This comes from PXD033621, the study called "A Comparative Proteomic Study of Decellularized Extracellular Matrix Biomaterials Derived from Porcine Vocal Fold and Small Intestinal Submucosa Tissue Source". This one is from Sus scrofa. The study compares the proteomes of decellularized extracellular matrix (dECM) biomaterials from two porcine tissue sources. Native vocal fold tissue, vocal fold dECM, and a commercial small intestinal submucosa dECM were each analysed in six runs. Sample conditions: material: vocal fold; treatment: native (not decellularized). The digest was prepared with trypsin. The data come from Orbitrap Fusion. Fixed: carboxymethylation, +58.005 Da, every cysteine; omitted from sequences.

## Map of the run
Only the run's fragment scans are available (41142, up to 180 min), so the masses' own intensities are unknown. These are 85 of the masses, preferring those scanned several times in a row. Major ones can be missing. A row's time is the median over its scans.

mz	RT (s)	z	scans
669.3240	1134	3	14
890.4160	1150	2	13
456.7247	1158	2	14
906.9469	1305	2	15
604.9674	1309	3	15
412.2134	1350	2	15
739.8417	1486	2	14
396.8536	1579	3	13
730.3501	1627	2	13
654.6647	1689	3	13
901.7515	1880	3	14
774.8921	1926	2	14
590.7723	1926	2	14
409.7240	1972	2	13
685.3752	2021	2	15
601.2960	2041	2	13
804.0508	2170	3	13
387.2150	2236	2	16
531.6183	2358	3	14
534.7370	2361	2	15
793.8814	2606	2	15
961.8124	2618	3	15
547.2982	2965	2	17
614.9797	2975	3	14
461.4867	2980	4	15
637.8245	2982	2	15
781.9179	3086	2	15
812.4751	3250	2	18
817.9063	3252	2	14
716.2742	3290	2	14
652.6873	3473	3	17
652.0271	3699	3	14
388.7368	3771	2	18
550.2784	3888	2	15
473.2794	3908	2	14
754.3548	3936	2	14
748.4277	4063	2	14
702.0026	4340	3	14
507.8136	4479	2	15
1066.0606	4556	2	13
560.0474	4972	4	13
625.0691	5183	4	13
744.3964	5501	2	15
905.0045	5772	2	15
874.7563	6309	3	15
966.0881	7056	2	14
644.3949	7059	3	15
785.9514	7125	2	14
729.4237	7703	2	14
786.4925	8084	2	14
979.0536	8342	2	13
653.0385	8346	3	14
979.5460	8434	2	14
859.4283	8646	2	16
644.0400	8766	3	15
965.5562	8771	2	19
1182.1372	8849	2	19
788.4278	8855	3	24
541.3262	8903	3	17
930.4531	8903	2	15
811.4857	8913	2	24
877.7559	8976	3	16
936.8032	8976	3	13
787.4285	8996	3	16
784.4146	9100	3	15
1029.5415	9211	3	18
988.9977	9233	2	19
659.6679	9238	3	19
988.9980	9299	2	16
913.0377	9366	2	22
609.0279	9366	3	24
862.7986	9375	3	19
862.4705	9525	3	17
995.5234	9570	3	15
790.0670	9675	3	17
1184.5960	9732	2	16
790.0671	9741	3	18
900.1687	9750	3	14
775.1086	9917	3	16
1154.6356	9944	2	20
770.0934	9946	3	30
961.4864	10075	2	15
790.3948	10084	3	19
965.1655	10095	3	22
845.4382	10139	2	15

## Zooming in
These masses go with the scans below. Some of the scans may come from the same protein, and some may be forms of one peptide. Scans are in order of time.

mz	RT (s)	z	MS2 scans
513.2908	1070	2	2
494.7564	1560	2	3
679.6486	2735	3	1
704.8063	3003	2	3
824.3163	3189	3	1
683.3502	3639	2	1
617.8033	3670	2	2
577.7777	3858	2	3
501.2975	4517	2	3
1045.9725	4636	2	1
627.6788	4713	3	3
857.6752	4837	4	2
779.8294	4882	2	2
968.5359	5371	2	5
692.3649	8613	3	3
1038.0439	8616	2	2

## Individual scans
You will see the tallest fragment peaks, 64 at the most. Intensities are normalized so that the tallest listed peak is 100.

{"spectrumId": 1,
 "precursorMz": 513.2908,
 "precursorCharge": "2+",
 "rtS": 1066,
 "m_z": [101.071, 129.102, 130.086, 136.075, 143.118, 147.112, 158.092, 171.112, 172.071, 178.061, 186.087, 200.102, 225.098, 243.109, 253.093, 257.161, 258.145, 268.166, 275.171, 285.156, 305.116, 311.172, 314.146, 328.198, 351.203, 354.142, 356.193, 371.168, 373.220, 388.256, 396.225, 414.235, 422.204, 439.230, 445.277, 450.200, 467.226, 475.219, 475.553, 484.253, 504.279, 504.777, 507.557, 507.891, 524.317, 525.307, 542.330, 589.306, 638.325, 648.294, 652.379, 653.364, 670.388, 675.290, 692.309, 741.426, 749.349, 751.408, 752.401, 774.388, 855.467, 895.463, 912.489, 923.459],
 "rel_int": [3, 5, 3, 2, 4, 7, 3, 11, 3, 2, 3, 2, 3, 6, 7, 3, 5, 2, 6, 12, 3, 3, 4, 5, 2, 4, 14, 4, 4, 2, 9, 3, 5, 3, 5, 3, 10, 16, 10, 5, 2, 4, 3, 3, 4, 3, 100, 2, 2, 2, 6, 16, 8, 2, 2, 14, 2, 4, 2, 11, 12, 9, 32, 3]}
Matches:
  IGNAQPGLQK | 0.99
Marked peaks: 147.112 is y1, 275.171 is y2, 388.256 is y3, 445.277 is y4, 542.330 is y5, 670.388 is y6, 741.426 is y7, 855.467 is y8, 912.489 is y9, 171.112 is b2, 285.156 is b3, 356.193 is b4, 484.253 is b5, 638.325 is b7, 751.408 is b8, 129.102 is y1-18, 130.086 is y1-17, 258.145 is y2-17, 525.307 is y5-17, 653.364 is y6-17, 895.463 is y9-17, 467.226 is b5-17, 143.118 is a2, 257.161 is a3, 328.198 is a4, 504.777 is parent-17(2+), 158.092 is int. NA-28, 172.071 is int. GN, 186.087 is int. NA, 200.102 is int. AQ, 243.109 is int. GNA, 268.166 is int. PGL, 314.146 is int. NAQ, 371.168 is int. GNAQ, 396.225 is int. QPGL, 101.071 is immonium Q

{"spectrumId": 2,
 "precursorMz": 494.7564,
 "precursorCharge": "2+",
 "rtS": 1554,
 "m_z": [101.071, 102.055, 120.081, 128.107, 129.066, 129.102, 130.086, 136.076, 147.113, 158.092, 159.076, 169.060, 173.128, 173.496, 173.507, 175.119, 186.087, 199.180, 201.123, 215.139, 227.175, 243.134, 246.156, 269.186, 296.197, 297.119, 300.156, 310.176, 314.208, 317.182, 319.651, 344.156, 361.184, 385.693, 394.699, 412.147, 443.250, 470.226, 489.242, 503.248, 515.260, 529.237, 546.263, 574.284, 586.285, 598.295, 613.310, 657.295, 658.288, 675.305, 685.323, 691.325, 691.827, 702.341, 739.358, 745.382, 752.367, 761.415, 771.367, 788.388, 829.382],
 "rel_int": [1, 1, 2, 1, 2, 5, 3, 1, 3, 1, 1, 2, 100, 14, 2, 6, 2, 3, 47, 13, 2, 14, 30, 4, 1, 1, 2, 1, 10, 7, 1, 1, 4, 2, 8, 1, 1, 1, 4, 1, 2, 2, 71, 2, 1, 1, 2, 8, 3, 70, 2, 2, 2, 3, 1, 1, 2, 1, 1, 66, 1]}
Matches:
  SLLEGQDAR | 0.99
Marked peaks: 175.119 is y1, 246.156 is y2, 361.184 is y3, 489.242 is y4, 546.263 is y5, 675.305 is y6, 788.388 is y7, 394.699 is y7(2+), 201.123 is b2, 314.208 is b3, 443.250 is b4, 158.092 is y1-17, 344.156 is y3-17, 529.237 is y5-17, 657.295 is y6-18, 771.367 is y7-17, 385.693 is y7-18(2+), 296.197 is b3-18, 173.128 is a2, 186.087 is int. GQ, 199.180 is int. LL-28, 215.139 is int. LE-28, 227.175 is int. LL, 243.134 is int. LE, 300.156 is int. LEG, 101.071 is immonium Q, 102.055 is immonium E

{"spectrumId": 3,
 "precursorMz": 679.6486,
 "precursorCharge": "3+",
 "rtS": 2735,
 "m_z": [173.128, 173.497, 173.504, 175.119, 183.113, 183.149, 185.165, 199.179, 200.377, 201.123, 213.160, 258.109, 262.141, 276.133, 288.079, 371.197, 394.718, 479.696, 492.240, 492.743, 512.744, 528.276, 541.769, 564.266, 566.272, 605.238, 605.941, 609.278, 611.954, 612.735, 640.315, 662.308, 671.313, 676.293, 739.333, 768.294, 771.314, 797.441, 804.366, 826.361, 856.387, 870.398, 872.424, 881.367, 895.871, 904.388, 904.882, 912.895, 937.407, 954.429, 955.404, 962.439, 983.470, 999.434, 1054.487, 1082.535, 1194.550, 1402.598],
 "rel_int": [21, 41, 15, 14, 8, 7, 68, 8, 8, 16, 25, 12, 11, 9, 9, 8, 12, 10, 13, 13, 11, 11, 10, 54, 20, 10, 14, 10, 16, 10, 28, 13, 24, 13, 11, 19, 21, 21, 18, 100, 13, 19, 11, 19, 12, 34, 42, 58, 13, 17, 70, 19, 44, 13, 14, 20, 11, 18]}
Matches:
  IVNNGHSFNVEFDSSQDK | 0.90
Marked peaks: 262.141 is y2, 564.266 is y5, 826.361 is y7, 955.404 is y8, 1054.487 is y9, 1402.598 is y12, 912.895 is y16(2+), 962.439 is y17(2+), 213.160 is b2, 983.470 is b9, 492.240 is b9(2+), 1082.535 is b10, 541.769 is b10(2+), 937.407 is y8-18, 904.388 is y16-17(2+), 1194.550 is b11-17, 671.313 is b12-17(2+), 185.165 is a2, 492.743 is b9(2+) 13C, 904.882 is y16-17(2+) 13C

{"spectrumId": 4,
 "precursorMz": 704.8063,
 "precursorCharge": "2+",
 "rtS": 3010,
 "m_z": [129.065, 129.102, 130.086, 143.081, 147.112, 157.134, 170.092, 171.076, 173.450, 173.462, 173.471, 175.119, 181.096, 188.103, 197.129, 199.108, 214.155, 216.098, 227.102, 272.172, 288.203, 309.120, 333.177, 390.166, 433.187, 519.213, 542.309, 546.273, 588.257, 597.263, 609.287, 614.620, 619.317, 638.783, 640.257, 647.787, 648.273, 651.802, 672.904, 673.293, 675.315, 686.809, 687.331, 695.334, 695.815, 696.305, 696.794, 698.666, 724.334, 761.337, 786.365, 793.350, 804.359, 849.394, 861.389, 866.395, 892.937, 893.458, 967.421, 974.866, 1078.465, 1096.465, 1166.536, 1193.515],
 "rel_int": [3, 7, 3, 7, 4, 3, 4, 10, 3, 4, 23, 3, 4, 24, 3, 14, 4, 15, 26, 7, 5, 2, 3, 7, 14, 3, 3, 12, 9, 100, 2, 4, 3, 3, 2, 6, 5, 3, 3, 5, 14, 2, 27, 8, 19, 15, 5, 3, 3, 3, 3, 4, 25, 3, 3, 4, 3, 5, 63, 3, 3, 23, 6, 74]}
Matches:
  NTPEYEELCPR | 0.99
Marked peaks: 175.119 is y1, 272.172 is y2, 433.187 is y3, 546.273 is y4, 675.315 is y5, 804.359 is y6, 967.421 is y7, 1096.465 is y8, 1193.515 is y9, 597.263 is y9(2+), 647.787 is y10(2+), 216.098 is b2, 588.257 is y9-18(2+), 638.783 is y10-18(2+), 188.103 is a2, 181.096 is int. TP-18, 199.108 is int. TP, 227.102 is int. PE, 390.166 is int. PEY, 519.213 is int. PEYE, 761.337 is int. PEYEEL

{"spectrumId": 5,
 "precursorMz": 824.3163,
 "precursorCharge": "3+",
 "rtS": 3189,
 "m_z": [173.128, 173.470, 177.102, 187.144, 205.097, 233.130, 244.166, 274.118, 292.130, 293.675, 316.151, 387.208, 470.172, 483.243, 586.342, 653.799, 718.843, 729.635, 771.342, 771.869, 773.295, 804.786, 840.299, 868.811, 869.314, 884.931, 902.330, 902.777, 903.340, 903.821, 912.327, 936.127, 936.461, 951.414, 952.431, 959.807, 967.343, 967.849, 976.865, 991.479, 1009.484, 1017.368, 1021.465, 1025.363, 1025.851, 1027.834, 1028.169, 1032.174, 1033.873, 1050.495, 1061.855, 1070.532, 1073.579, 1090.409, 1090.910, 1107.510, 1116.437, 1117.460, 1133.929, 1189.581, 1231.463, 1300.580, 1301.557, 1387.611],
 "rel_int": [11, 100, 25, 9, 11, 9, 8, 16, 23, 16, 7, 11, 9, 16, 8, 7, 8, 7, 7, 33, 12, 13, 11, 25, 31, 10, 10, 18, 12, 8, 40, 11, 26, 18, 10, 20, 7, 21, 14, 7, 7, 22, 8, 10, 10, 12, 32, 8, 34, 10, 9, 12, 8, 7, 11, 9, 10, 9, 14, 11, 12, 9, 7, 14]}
Matches:
  GFSLDQSGASCEDVDECEGNHR | 0.99
Marked peaks: 483.243 is y4, 773.295 is y6, 1017.368 is y8, 1116.437 is y9, 1231.463 is y10, 804.786 is y13(2+), 840.299 is y14(2+), 868.811 is y15(2+), 912.327 is y16(2+), 1033.873 is y18(2+), 1090.409 is y19(2+), 1133.929 is y20(2+), 205.097 is b2, 292.130 is b3, 903.821 is y16-17(2+), 967.343 is y17-18(2+), 967.849 is y17-17(2+), 1025.363 is y18-17(2+), 274.118 is b3-18, 177.102 is a2, 316.151 is int. SLD, 869.314 is y15(2+) 13C, 1090.910 is y19(2+) 13C

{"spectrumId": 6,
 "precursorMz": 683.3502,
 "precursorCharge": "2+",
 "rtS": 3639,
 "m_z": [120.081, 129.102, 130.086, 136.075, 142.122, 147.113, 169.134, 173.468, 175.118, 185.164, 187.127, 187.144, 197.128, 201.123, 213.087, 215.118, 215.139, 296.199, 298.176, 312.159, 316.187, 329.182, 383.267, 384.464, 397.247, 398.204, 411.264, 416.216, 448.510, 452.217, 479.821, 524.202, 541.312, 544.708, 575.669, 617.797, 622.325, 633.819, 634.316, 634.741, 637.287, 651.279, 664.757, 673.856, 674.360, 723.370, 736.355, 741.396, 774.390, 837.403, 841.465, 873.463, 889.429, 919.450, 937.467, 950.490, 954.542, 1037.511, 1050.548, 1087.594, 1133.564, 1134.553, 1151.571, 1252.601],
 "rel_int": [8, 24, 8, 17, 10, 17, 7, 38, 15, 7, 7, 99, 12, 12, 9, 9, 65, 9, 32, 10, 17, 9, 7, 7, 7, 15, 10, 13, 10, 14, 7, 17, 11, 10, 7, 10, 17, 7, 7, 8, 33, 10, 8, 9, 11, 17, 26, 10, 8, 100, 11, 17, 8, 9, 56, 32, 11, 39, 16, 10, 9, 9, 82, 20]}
Matches:
  ITNSLTVLCSEK | 0.99
Marked peaks: 147.113 is y1, 524.202 is y4, 637.287 is y5, 736.355 is y6, 837.403 is y7, 950.490 is y8, 1037.511 is y9, 1151.571 is y10, 1252.601 is y11, 215.139 is b2, 329.182 is b3, 416.216 is b4, 129.102 is y1-18, 130.086 is y1-17, 617.797 is y11-18(2+), 197.128 is b2-18, 312.159 is b3-17, 398.204 is b4-18, 187.144 is a2, 201.123 is int. SL

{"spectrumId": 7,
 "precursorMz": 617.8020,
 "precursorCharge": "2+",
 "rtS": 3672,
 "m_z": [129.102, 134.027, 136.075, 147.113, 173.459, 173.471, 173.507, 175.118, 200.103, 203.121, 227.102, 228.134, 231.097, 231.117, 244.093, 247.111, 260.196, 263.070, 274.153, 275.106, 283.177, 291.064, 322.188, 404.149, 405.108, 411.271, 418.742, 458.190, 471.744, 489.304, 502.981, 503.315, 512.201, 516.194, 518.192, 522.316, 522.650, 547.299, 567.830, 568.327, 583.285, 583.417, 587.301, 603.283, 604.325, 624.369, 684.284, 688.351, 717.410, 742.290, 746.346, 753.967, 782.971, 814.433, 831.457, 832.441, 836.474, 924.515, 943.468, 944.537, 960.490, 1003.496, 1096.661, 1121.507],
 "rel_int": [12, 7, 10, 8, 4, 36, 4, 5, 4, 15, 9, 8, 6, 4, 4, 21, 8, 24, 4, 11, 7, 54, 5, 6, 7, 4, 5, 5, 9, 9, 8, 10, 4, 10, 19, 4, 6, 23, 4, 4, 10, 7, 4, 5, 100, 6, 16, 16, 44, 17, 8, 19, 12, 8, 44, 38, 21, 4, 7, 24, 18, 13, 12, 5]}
Matches:
  CEININ[+0.9840]GATLK | 0.98
Marked peaks: 147.113 is y1, 260.196 is y2, 489.304 is y5, 604.325 is y6, 717.410 is y7, 831.457 is y8, 944.537 is y9, 291.064 is b2, 404.149 is b3, 518.192 is b4, 129.102 is y1-18, 587.301 is y6-17, 814.433 is y8-17, 134.027 is a1, 263.070 is a2, 228.134 is int. IN, 244.093 is int. N[+0.9840]GA

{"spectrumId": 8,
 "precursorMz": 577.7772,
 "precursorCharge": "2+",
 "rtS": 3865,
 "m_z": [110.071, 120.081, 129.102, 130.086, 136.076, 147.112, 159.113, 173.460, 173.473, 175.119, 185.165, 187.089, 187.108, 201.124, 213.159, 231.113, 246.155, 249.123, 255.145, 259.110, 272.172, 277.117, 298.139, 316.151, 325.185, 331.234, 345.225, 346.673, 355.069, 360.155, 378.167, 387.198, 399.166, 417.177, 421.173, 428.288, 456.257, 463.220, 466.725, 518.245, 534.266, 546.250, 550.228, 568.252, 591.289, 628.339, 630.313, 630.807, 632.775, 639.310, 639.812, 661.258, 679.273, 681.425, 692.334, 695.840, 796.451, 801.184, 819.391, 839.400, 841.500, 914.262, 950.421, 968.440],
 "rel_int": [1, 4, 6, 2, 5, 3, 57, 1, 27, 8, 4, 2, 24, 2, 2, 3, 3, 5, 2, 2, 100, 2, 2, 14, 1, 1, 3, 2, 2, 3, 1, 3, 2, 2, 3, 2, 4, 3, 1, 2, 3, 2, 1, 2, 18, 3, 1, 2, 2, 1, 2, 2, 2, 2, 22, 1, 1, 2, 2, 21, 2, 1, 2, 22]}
Matches:
  SVEFTGFDPR | 0.99
Marked peaks: 175.119 is y1, 272.172 is y2, 387.198 is y3, 534.266 is y4, 591.289 is y5, 692.334 is y6, 346.673 is y6(2+), 839.400 is y7, 968.440 is y8, 187.108 is b2, 316.151 is b3, 463.220 is b4, 255.145 is y2-17, 298.139 is b3-18, 546.250 is b5-18, 159.113 is a2, 231.113 is int. FT-18, 249.123 is int. FT, 259.110 is int. EF-18, 277.117 is int. EF, 360.155 is int. FDP, 378.167 is int. EFT, 417.177 is int. GFDP, 421.173 is int. TGFD, 120.081 is immonium F

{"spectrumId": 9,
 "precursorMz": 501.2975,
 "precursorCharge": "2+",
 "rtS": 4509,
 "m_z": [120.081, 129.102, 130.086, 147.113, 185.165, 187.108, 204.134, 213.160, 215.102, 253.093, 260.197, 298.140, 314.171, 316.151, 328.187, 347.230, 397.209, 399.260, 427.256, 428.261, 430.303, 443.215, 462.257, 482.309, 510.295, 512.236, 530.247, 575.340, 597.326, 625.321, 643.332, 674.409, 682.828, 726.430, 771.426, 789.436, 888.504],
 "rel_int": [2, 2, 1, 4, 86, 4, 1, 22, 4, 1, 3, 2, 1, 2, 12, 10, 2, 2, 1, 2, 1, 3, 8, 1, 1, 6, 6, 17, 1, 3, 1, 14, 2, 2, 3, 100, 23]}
Matches:
  IVDVLDSIK | 0.99
Marked peaks: 147.113 is y1, 260.197 is y2, 347.230 is y3, 462.257 is y4, 575.340 is y5, 674.409 is y6, 789.436 is y7, 888.504 is y8, 213.160 is b2, 328.187 is b3, 427.256 is b4, 129.102 is y1-18, 130.086 is y1-17, 771.426 is y7-18, 185.165 is a2, 399.260 is a4, 187.108 is int. VD-28, 215.102 is int. VD, 298.140 is int. LDS-18, 314.171 is int. VDV, 316.151 is int. LDS, 443.215 is int. DVLD

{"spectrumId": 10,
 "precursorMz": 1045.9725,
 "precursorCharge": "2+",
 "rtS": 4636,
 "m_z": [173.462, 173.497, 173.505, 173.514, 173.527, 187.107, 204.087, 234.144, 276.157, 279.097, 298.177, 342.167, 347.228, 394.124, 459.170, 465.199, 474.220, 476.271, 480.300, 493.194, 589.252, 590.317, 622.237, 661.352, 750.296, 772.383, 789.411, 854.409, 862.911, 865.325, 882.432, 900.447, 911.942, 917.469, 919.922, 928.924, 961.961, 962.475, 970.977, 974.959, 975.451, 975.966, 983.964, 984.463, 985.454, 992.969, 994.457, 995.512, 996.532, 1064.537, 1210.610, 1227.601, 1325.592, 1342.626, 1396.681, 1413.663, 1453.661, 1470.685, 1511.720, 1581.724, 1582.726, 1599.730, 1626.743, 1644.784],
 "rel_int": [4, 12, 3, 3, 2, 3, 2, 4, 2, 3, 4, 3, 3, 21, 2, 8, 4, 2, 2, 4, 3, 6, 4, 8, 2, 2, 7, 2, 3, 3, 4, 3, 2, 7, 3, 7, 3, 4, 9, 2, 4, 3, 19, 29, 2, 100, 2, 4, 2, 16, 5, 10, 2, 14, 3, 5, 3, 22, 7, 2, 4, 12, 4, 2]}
Matches:
  YDDVEGANYFQQANELSK | 0.99
Marked peaks: 234.144 is y2, 347.228 is y3, 476.271 is y4, 590.317 is y5, 661.352 is y6, 789.411 is y7, 917.469 is y8, 1064.537 is y9, 1227.601 is y10, 279.097 is b2, 394.124 is b3, 493.194 is b4, 622.237 is b5, 750.296 is b7, 772.383 is y7-17, 900.447 is y8-17, 1581.724 is y14-17, 465.199 is a4, 459.170 is int. DDVE, 1582.726 is y14-17 13C

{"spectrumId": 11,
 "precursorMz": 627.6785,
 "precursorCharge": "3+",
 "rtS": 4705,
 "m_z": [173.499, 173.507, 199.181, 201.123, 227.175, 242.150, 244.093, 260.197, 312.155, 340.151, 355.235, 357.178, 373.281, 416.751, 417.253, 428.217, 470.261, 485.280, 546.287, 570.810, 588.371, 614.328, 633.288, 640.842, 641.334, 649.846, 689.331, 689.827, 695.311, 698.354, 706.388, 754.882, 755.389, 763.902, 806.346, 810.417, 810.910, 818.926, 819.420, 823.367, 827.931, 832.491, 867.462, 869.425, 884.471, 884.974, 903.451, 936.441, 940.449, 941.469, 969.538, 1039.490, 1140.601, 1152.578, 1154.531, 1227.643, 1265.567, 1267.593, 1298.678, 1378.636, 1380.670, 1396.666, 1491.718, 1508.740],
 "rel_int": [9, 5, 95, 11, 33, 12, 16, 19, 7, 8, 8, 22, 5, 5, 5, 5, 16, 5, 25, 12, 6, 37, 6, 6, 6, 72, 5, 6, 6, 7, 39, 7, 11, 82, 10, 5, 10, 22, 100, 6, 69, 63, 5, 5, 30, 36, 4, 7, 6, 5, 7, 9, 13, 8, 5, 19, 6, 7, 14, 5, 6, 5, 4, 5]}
Matches:
  ILQDIASGNHPFSQILK | 0.99
Marked peaks: 260.197 is y2, 373.281 is y3, 588.371 is y5, 832.491 is y7, 416.751 is y7(2+), 485.280 is y8(2+), 570.810 is y10(2+), 1227.643 is y11, 614.328 is y11(2+), 1298.678 is y12, 649.846 is y12(2+), 706.388 is y13(2+), 763.902 is y14(2+), 827.931 is y15(2+), 884.471 is y16(2+), 227.175 is b2, 355.235 is b3, 470.261 is b4, 1508.740 is b14, 754.882 is b14(2+), 640.842 is y12-18(2+), 641.334 is y12-17(2+), 755.389 is y14-17(2+), 818.926 is y15-18(2+), 819.420 is y15-17(2+), 1491.718 is b14-17, 199.181 is a2, 242.150 is int. LQ, 244.093 is int. QD, 357.178 is int. LQD, 428.217 is int. QDIA, 417.253 is y7(2+) 13C, 884.974 is y16(2+) 13C

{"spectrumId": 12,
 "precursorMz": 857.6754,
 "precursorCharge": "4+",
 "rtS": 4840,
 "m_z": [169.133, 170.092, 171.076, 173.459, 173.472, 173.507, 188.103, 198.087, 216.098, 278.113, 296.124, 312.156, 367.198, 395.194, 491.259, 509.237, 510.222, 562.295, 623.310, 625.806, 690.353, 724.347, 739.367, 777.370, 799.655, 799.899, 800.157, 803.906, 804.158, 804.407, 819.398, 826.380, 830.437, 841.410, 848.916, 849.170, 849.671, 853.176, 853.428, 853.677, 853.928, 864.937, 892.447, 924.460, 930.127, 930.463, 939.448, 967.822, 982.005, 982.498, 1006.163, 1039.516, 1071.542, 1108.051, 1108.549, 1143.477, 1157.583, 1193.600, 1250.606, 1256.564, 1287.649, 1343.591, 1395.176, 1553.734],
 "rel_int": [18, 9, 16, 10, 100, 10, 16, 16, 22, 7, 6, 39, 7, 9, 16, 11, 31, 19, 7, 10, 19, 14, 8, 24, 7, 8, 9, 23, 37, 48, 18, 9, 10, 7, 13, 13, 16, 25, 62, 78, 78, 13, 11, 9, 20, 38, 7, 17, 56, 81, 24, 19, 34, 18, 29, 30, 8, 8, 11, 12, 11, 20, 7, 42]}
Matches:
  QSPVDINTSTAVHDPALKPLSLCYEQATSQR | 0.99
Marked peaks: 491.259 is y4, 562.295 is y5, 690.353 is y6, 819.398 is y7, 1143.477 is y9, 1256.564 is y10, 1343.591 is y11, 1553.734 is y13, 777.370 is y13(2+), 841.410 is y14(2+), 982.005 is y17(2+), 1039.516 is y18(2+), 1108.051 is y19(2+), 1157.583 is y20(2+), 930.127 is y25(3+), 967.822 is y26(3+), 1006.163 is y27(3+), 1071.542 is y29(3+), 803.906 is y29(4+), 216.098 is b2, 198.087 is b2-18, 296.124 is b3-17, 395.194 is b4-17, 509.237 is b5-18, 510.222 is b5-17, 623.310 is b6-17, 724.347 is b14-18(2+), 864.937 is b17-18(2+), 188.103 is a2, 853.176 is parent-18(4+), 853.428 is parent-17(4+), 312.156 is int. PVD, 804.158 is y29(4+) 13C, 804.407 is y29(4+) 13C2, 853.677 is parent-17(4+) 13C, 853.928 is parent-17(4+) 13C2, 930.463 is y25(3+) 13C, 982.498 is y17(2+) 13C, 1108.549 is y19(2+) 13C

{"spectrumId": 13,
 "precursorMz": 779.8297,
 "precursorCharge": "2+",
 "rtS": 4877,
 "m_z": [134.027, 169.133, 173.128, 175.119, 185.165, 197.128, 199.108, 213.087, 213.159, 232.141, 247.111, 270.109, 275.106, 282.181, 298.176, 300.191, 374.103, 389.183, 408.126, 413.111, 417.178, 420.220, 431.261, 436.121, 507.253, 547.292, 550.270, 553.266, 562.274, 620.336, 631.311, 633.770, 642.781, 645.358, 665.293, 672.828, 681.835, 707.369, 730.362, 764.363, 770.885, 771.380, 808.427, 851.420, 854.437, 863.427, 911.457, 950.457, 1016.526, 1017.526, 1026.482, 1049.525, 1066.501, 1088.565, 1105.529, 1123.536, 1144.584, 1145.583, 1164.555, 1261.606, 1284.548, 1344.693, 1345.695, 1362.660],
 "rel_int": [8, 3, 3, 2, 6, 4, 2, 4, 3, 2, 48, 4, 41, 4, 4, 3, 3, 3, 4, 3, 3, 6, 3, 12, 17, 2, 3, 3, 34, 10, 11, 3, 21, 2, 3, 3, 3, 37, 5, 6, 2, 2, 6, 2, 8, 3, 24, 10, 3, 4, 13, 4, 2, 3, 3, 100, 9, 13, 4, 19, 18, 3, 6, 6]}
Matches:
  CLCPDGFSLSSTGR | 0.99
Marked peaks: 175.119 is y1, 232.141 is y2, 420.220 is y4, 507.253 is y5, 620.336 is y6, 707.369 is y7, 854.437 is y8, 911.457 is y9, 1026.482 is y10, 1123.536 is y11, 562.274 is y11(2+), 1284.548 is y12, 642.781 is y12(2+), 275.106 is b2, 436.121 is b3, 1105.529 is y11-18, 553.266 is y11-18(2+), 633.770 is y12-18(2+), 134.027 is a1, 247.111 is a2, 408.126 is a3, 213.087 is int. PD, 270.109 is int. PDG, 374.103 is int. CPD, 417.178 is int. PDGF

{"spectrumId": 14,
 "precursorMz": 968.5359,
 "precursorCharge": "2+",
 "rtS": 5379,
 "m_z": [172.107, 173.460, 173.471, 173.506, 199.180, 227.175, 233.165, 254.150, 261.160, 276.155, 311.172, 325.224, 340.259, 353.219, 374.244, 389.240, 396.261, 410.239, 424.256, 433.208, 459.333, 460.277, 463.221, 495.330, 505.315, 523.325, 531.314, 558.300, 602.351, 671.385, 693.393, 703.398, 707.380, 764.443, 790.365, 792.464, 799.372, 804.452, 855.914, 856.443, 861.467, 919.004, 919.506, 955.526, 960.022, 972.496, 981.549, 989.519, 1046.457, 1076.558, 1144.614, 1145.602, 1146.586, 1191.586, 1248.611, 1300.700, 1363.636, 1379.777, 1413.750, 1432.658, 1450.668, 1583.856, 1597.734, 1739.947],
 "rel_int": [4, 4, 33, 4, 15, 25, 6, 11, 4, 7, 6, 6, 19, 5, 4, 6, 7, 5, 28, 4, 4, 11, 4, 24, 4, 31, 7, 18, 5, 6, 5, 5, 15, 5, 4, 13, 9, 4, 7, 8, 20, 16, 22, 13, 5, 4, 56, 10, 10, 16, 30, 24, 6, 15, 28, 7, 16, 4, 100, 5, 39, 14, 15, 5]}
Matches: unassigned

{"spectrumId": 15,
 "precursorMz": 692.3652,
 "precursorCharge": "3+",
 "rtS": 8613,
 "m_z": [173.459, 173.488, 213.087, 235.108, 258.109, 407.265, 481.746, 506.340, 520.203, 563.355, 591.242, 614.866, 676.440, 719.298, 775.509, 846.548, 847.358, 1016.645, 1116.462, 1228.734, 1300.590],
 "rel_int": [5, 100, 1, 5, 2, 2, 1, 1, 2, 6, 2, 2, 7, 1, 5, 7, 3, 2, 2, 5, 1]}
Matches:
  DFGEAAQQPDGLAVLGVFLK | 0.99
Marked peaks: 407.265 is y3, 506.340 is y4, 563.355 is y5, 676.440 is y6, 775.509 is y7, 846.548 is y8, 1016.645 is y10, 1228.734 is y12, 614.866 is y12(2+), 520.203 is b5, 591.242 is b6, 719.298 is b7, 847.358 is b8, 1116.462 is b11, 1300.590 is b13, 235.108 is a2, 258.109 is int. GEA

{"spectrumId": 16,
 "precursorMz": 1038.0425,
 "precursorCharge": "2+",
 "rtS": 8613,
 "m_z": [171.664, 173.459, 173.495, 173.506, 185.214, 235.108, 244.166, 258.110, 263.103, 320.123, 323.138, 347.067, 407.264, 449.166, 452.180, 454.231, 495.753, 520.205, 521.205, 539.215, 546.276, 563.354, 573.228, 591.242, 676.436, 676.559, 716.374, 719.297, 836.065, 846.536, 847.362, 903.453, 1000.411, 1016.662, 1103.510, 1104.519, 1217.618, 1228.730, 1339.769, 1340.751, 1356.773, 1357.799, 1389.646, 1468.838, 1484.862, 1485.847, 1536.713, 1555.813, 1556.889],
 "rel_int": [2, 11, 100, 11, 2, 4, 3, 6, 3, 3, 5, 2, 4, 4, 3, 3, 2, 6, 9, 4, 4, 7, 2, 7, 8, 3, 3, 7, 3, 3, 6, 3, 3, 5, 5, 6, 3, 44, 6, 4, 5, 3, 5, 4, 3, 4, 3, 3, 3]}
Same neutral mass as scan 15, at another charge and at about the same time. Recurring here: that scan's b7, b8, y3, y5, y6, y8, y10 and y12.
Matches:
  DFGEAAQQPDGLAVLGVFLK | 0.99
Marked peaks: 407.264 is y3, 563.354 is y5, 676.436 is y6, 846.536 is y8, 1016.662 is y10, 1228.730 is y12, 1356.773 is y13, 1484.862 is y14, 263.103 is b2, 320.123 is b3, 449.166 is b4, 520.205 is b5, 591.242 is b6, 719.297 is b7, 847.362 is b8, 1339.769 is y13-17, 573.228 is b6-18, 235.108 is a2, 258.110 is int. GEA, 454.231 is int. PDGLA

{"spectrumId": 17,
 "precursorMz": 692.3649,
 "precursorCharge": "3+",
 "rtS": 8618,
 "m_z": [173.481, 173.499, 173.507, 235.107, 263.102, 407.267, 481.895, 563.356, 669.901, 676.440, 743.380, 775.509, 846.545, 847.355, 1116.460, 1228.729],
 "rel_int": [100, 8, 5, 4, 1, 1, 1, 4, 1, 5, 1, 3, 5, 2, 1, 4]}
The same precursor as scan 15 and at about the same time. The peaks in common include that scan's b8, b11, y3, y5, y6, y7, y8 and y12.
Matches:
  DFGEAAQQPDGLAVLGVFLK | 0.90
Marked peaks: 407.267 is y3, 563.356 is y5, 676.440 is y6, 775.509 is y7, 846.545 is y8, 1228.729 is y12, 263.102 is b2, 847.355 is b8, 1116.460 is b11, 235.107 is a2

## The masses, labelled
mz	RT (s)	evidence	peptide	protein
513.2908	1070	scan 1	IGNAQPGLQK	CA2
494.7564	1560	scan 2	SLLEGQDAR	KRT15 (or a close relative)
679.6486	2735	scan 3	IVNNGHSFNVEFDSSQDK	CA2
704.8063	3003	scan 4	NTPEYEELCPR	FBN1
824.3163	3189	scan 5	GFSLDQSGASCEDVDECEGNHR	FBN1
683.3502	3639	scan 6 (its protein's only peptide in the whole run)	ITNSLTVLCSEK	EIF3J (rests on one peptide)
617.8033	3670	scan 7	CEININ[+0.9840]GATLK	FBN1
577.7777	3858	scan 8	SVEFTGFDPR	CA2
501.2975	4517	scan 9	IVDVLDSIK	CA2
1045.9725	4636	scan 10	YDDVEGANYFQQANELSK	NDUFS1
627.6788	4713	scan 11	ILQDIASGNHPFSQILK	NDUFS1
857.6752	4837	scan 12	QSPVDINTSTAVHDPALKPLSLCYEQATSQR	CA2
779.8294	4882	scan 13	CLCPDGFSLSSTGR	FBN1
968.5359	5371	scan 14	no label	-
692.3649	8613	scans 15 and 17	DFGEAAQQPDGLAVLGVFLK	CA2
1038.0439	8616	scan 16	DFGEAAQQPDGLAVLGVFLK	CA2

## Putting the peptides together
- Scans 1, 3, 8, 9, 12, 15, 16 and 17: 6 peptides of Carbonic anhydrase (CA2, A0A8D0JUY7). These scans cover residues 73-121, 174-212 and 217-226 of its 305 residues.
- Scans 4, 5, 7 and 13: 4 peptides of Fibrillin-1 (FBN1, Q9TV36). These scans cover residues 862-872, 1000-1010, 2038-2051 and 2555-2576 of its 2871 residues.
- Scans 10 and 11: 2 peptides of NADH-ubiquinone oxidoreductase 75 kDa subunit, mitochondrial (NDUFS1, A0A8D1AAL8). These scans cover residues 473-489 and 678-695 of its 749 residues.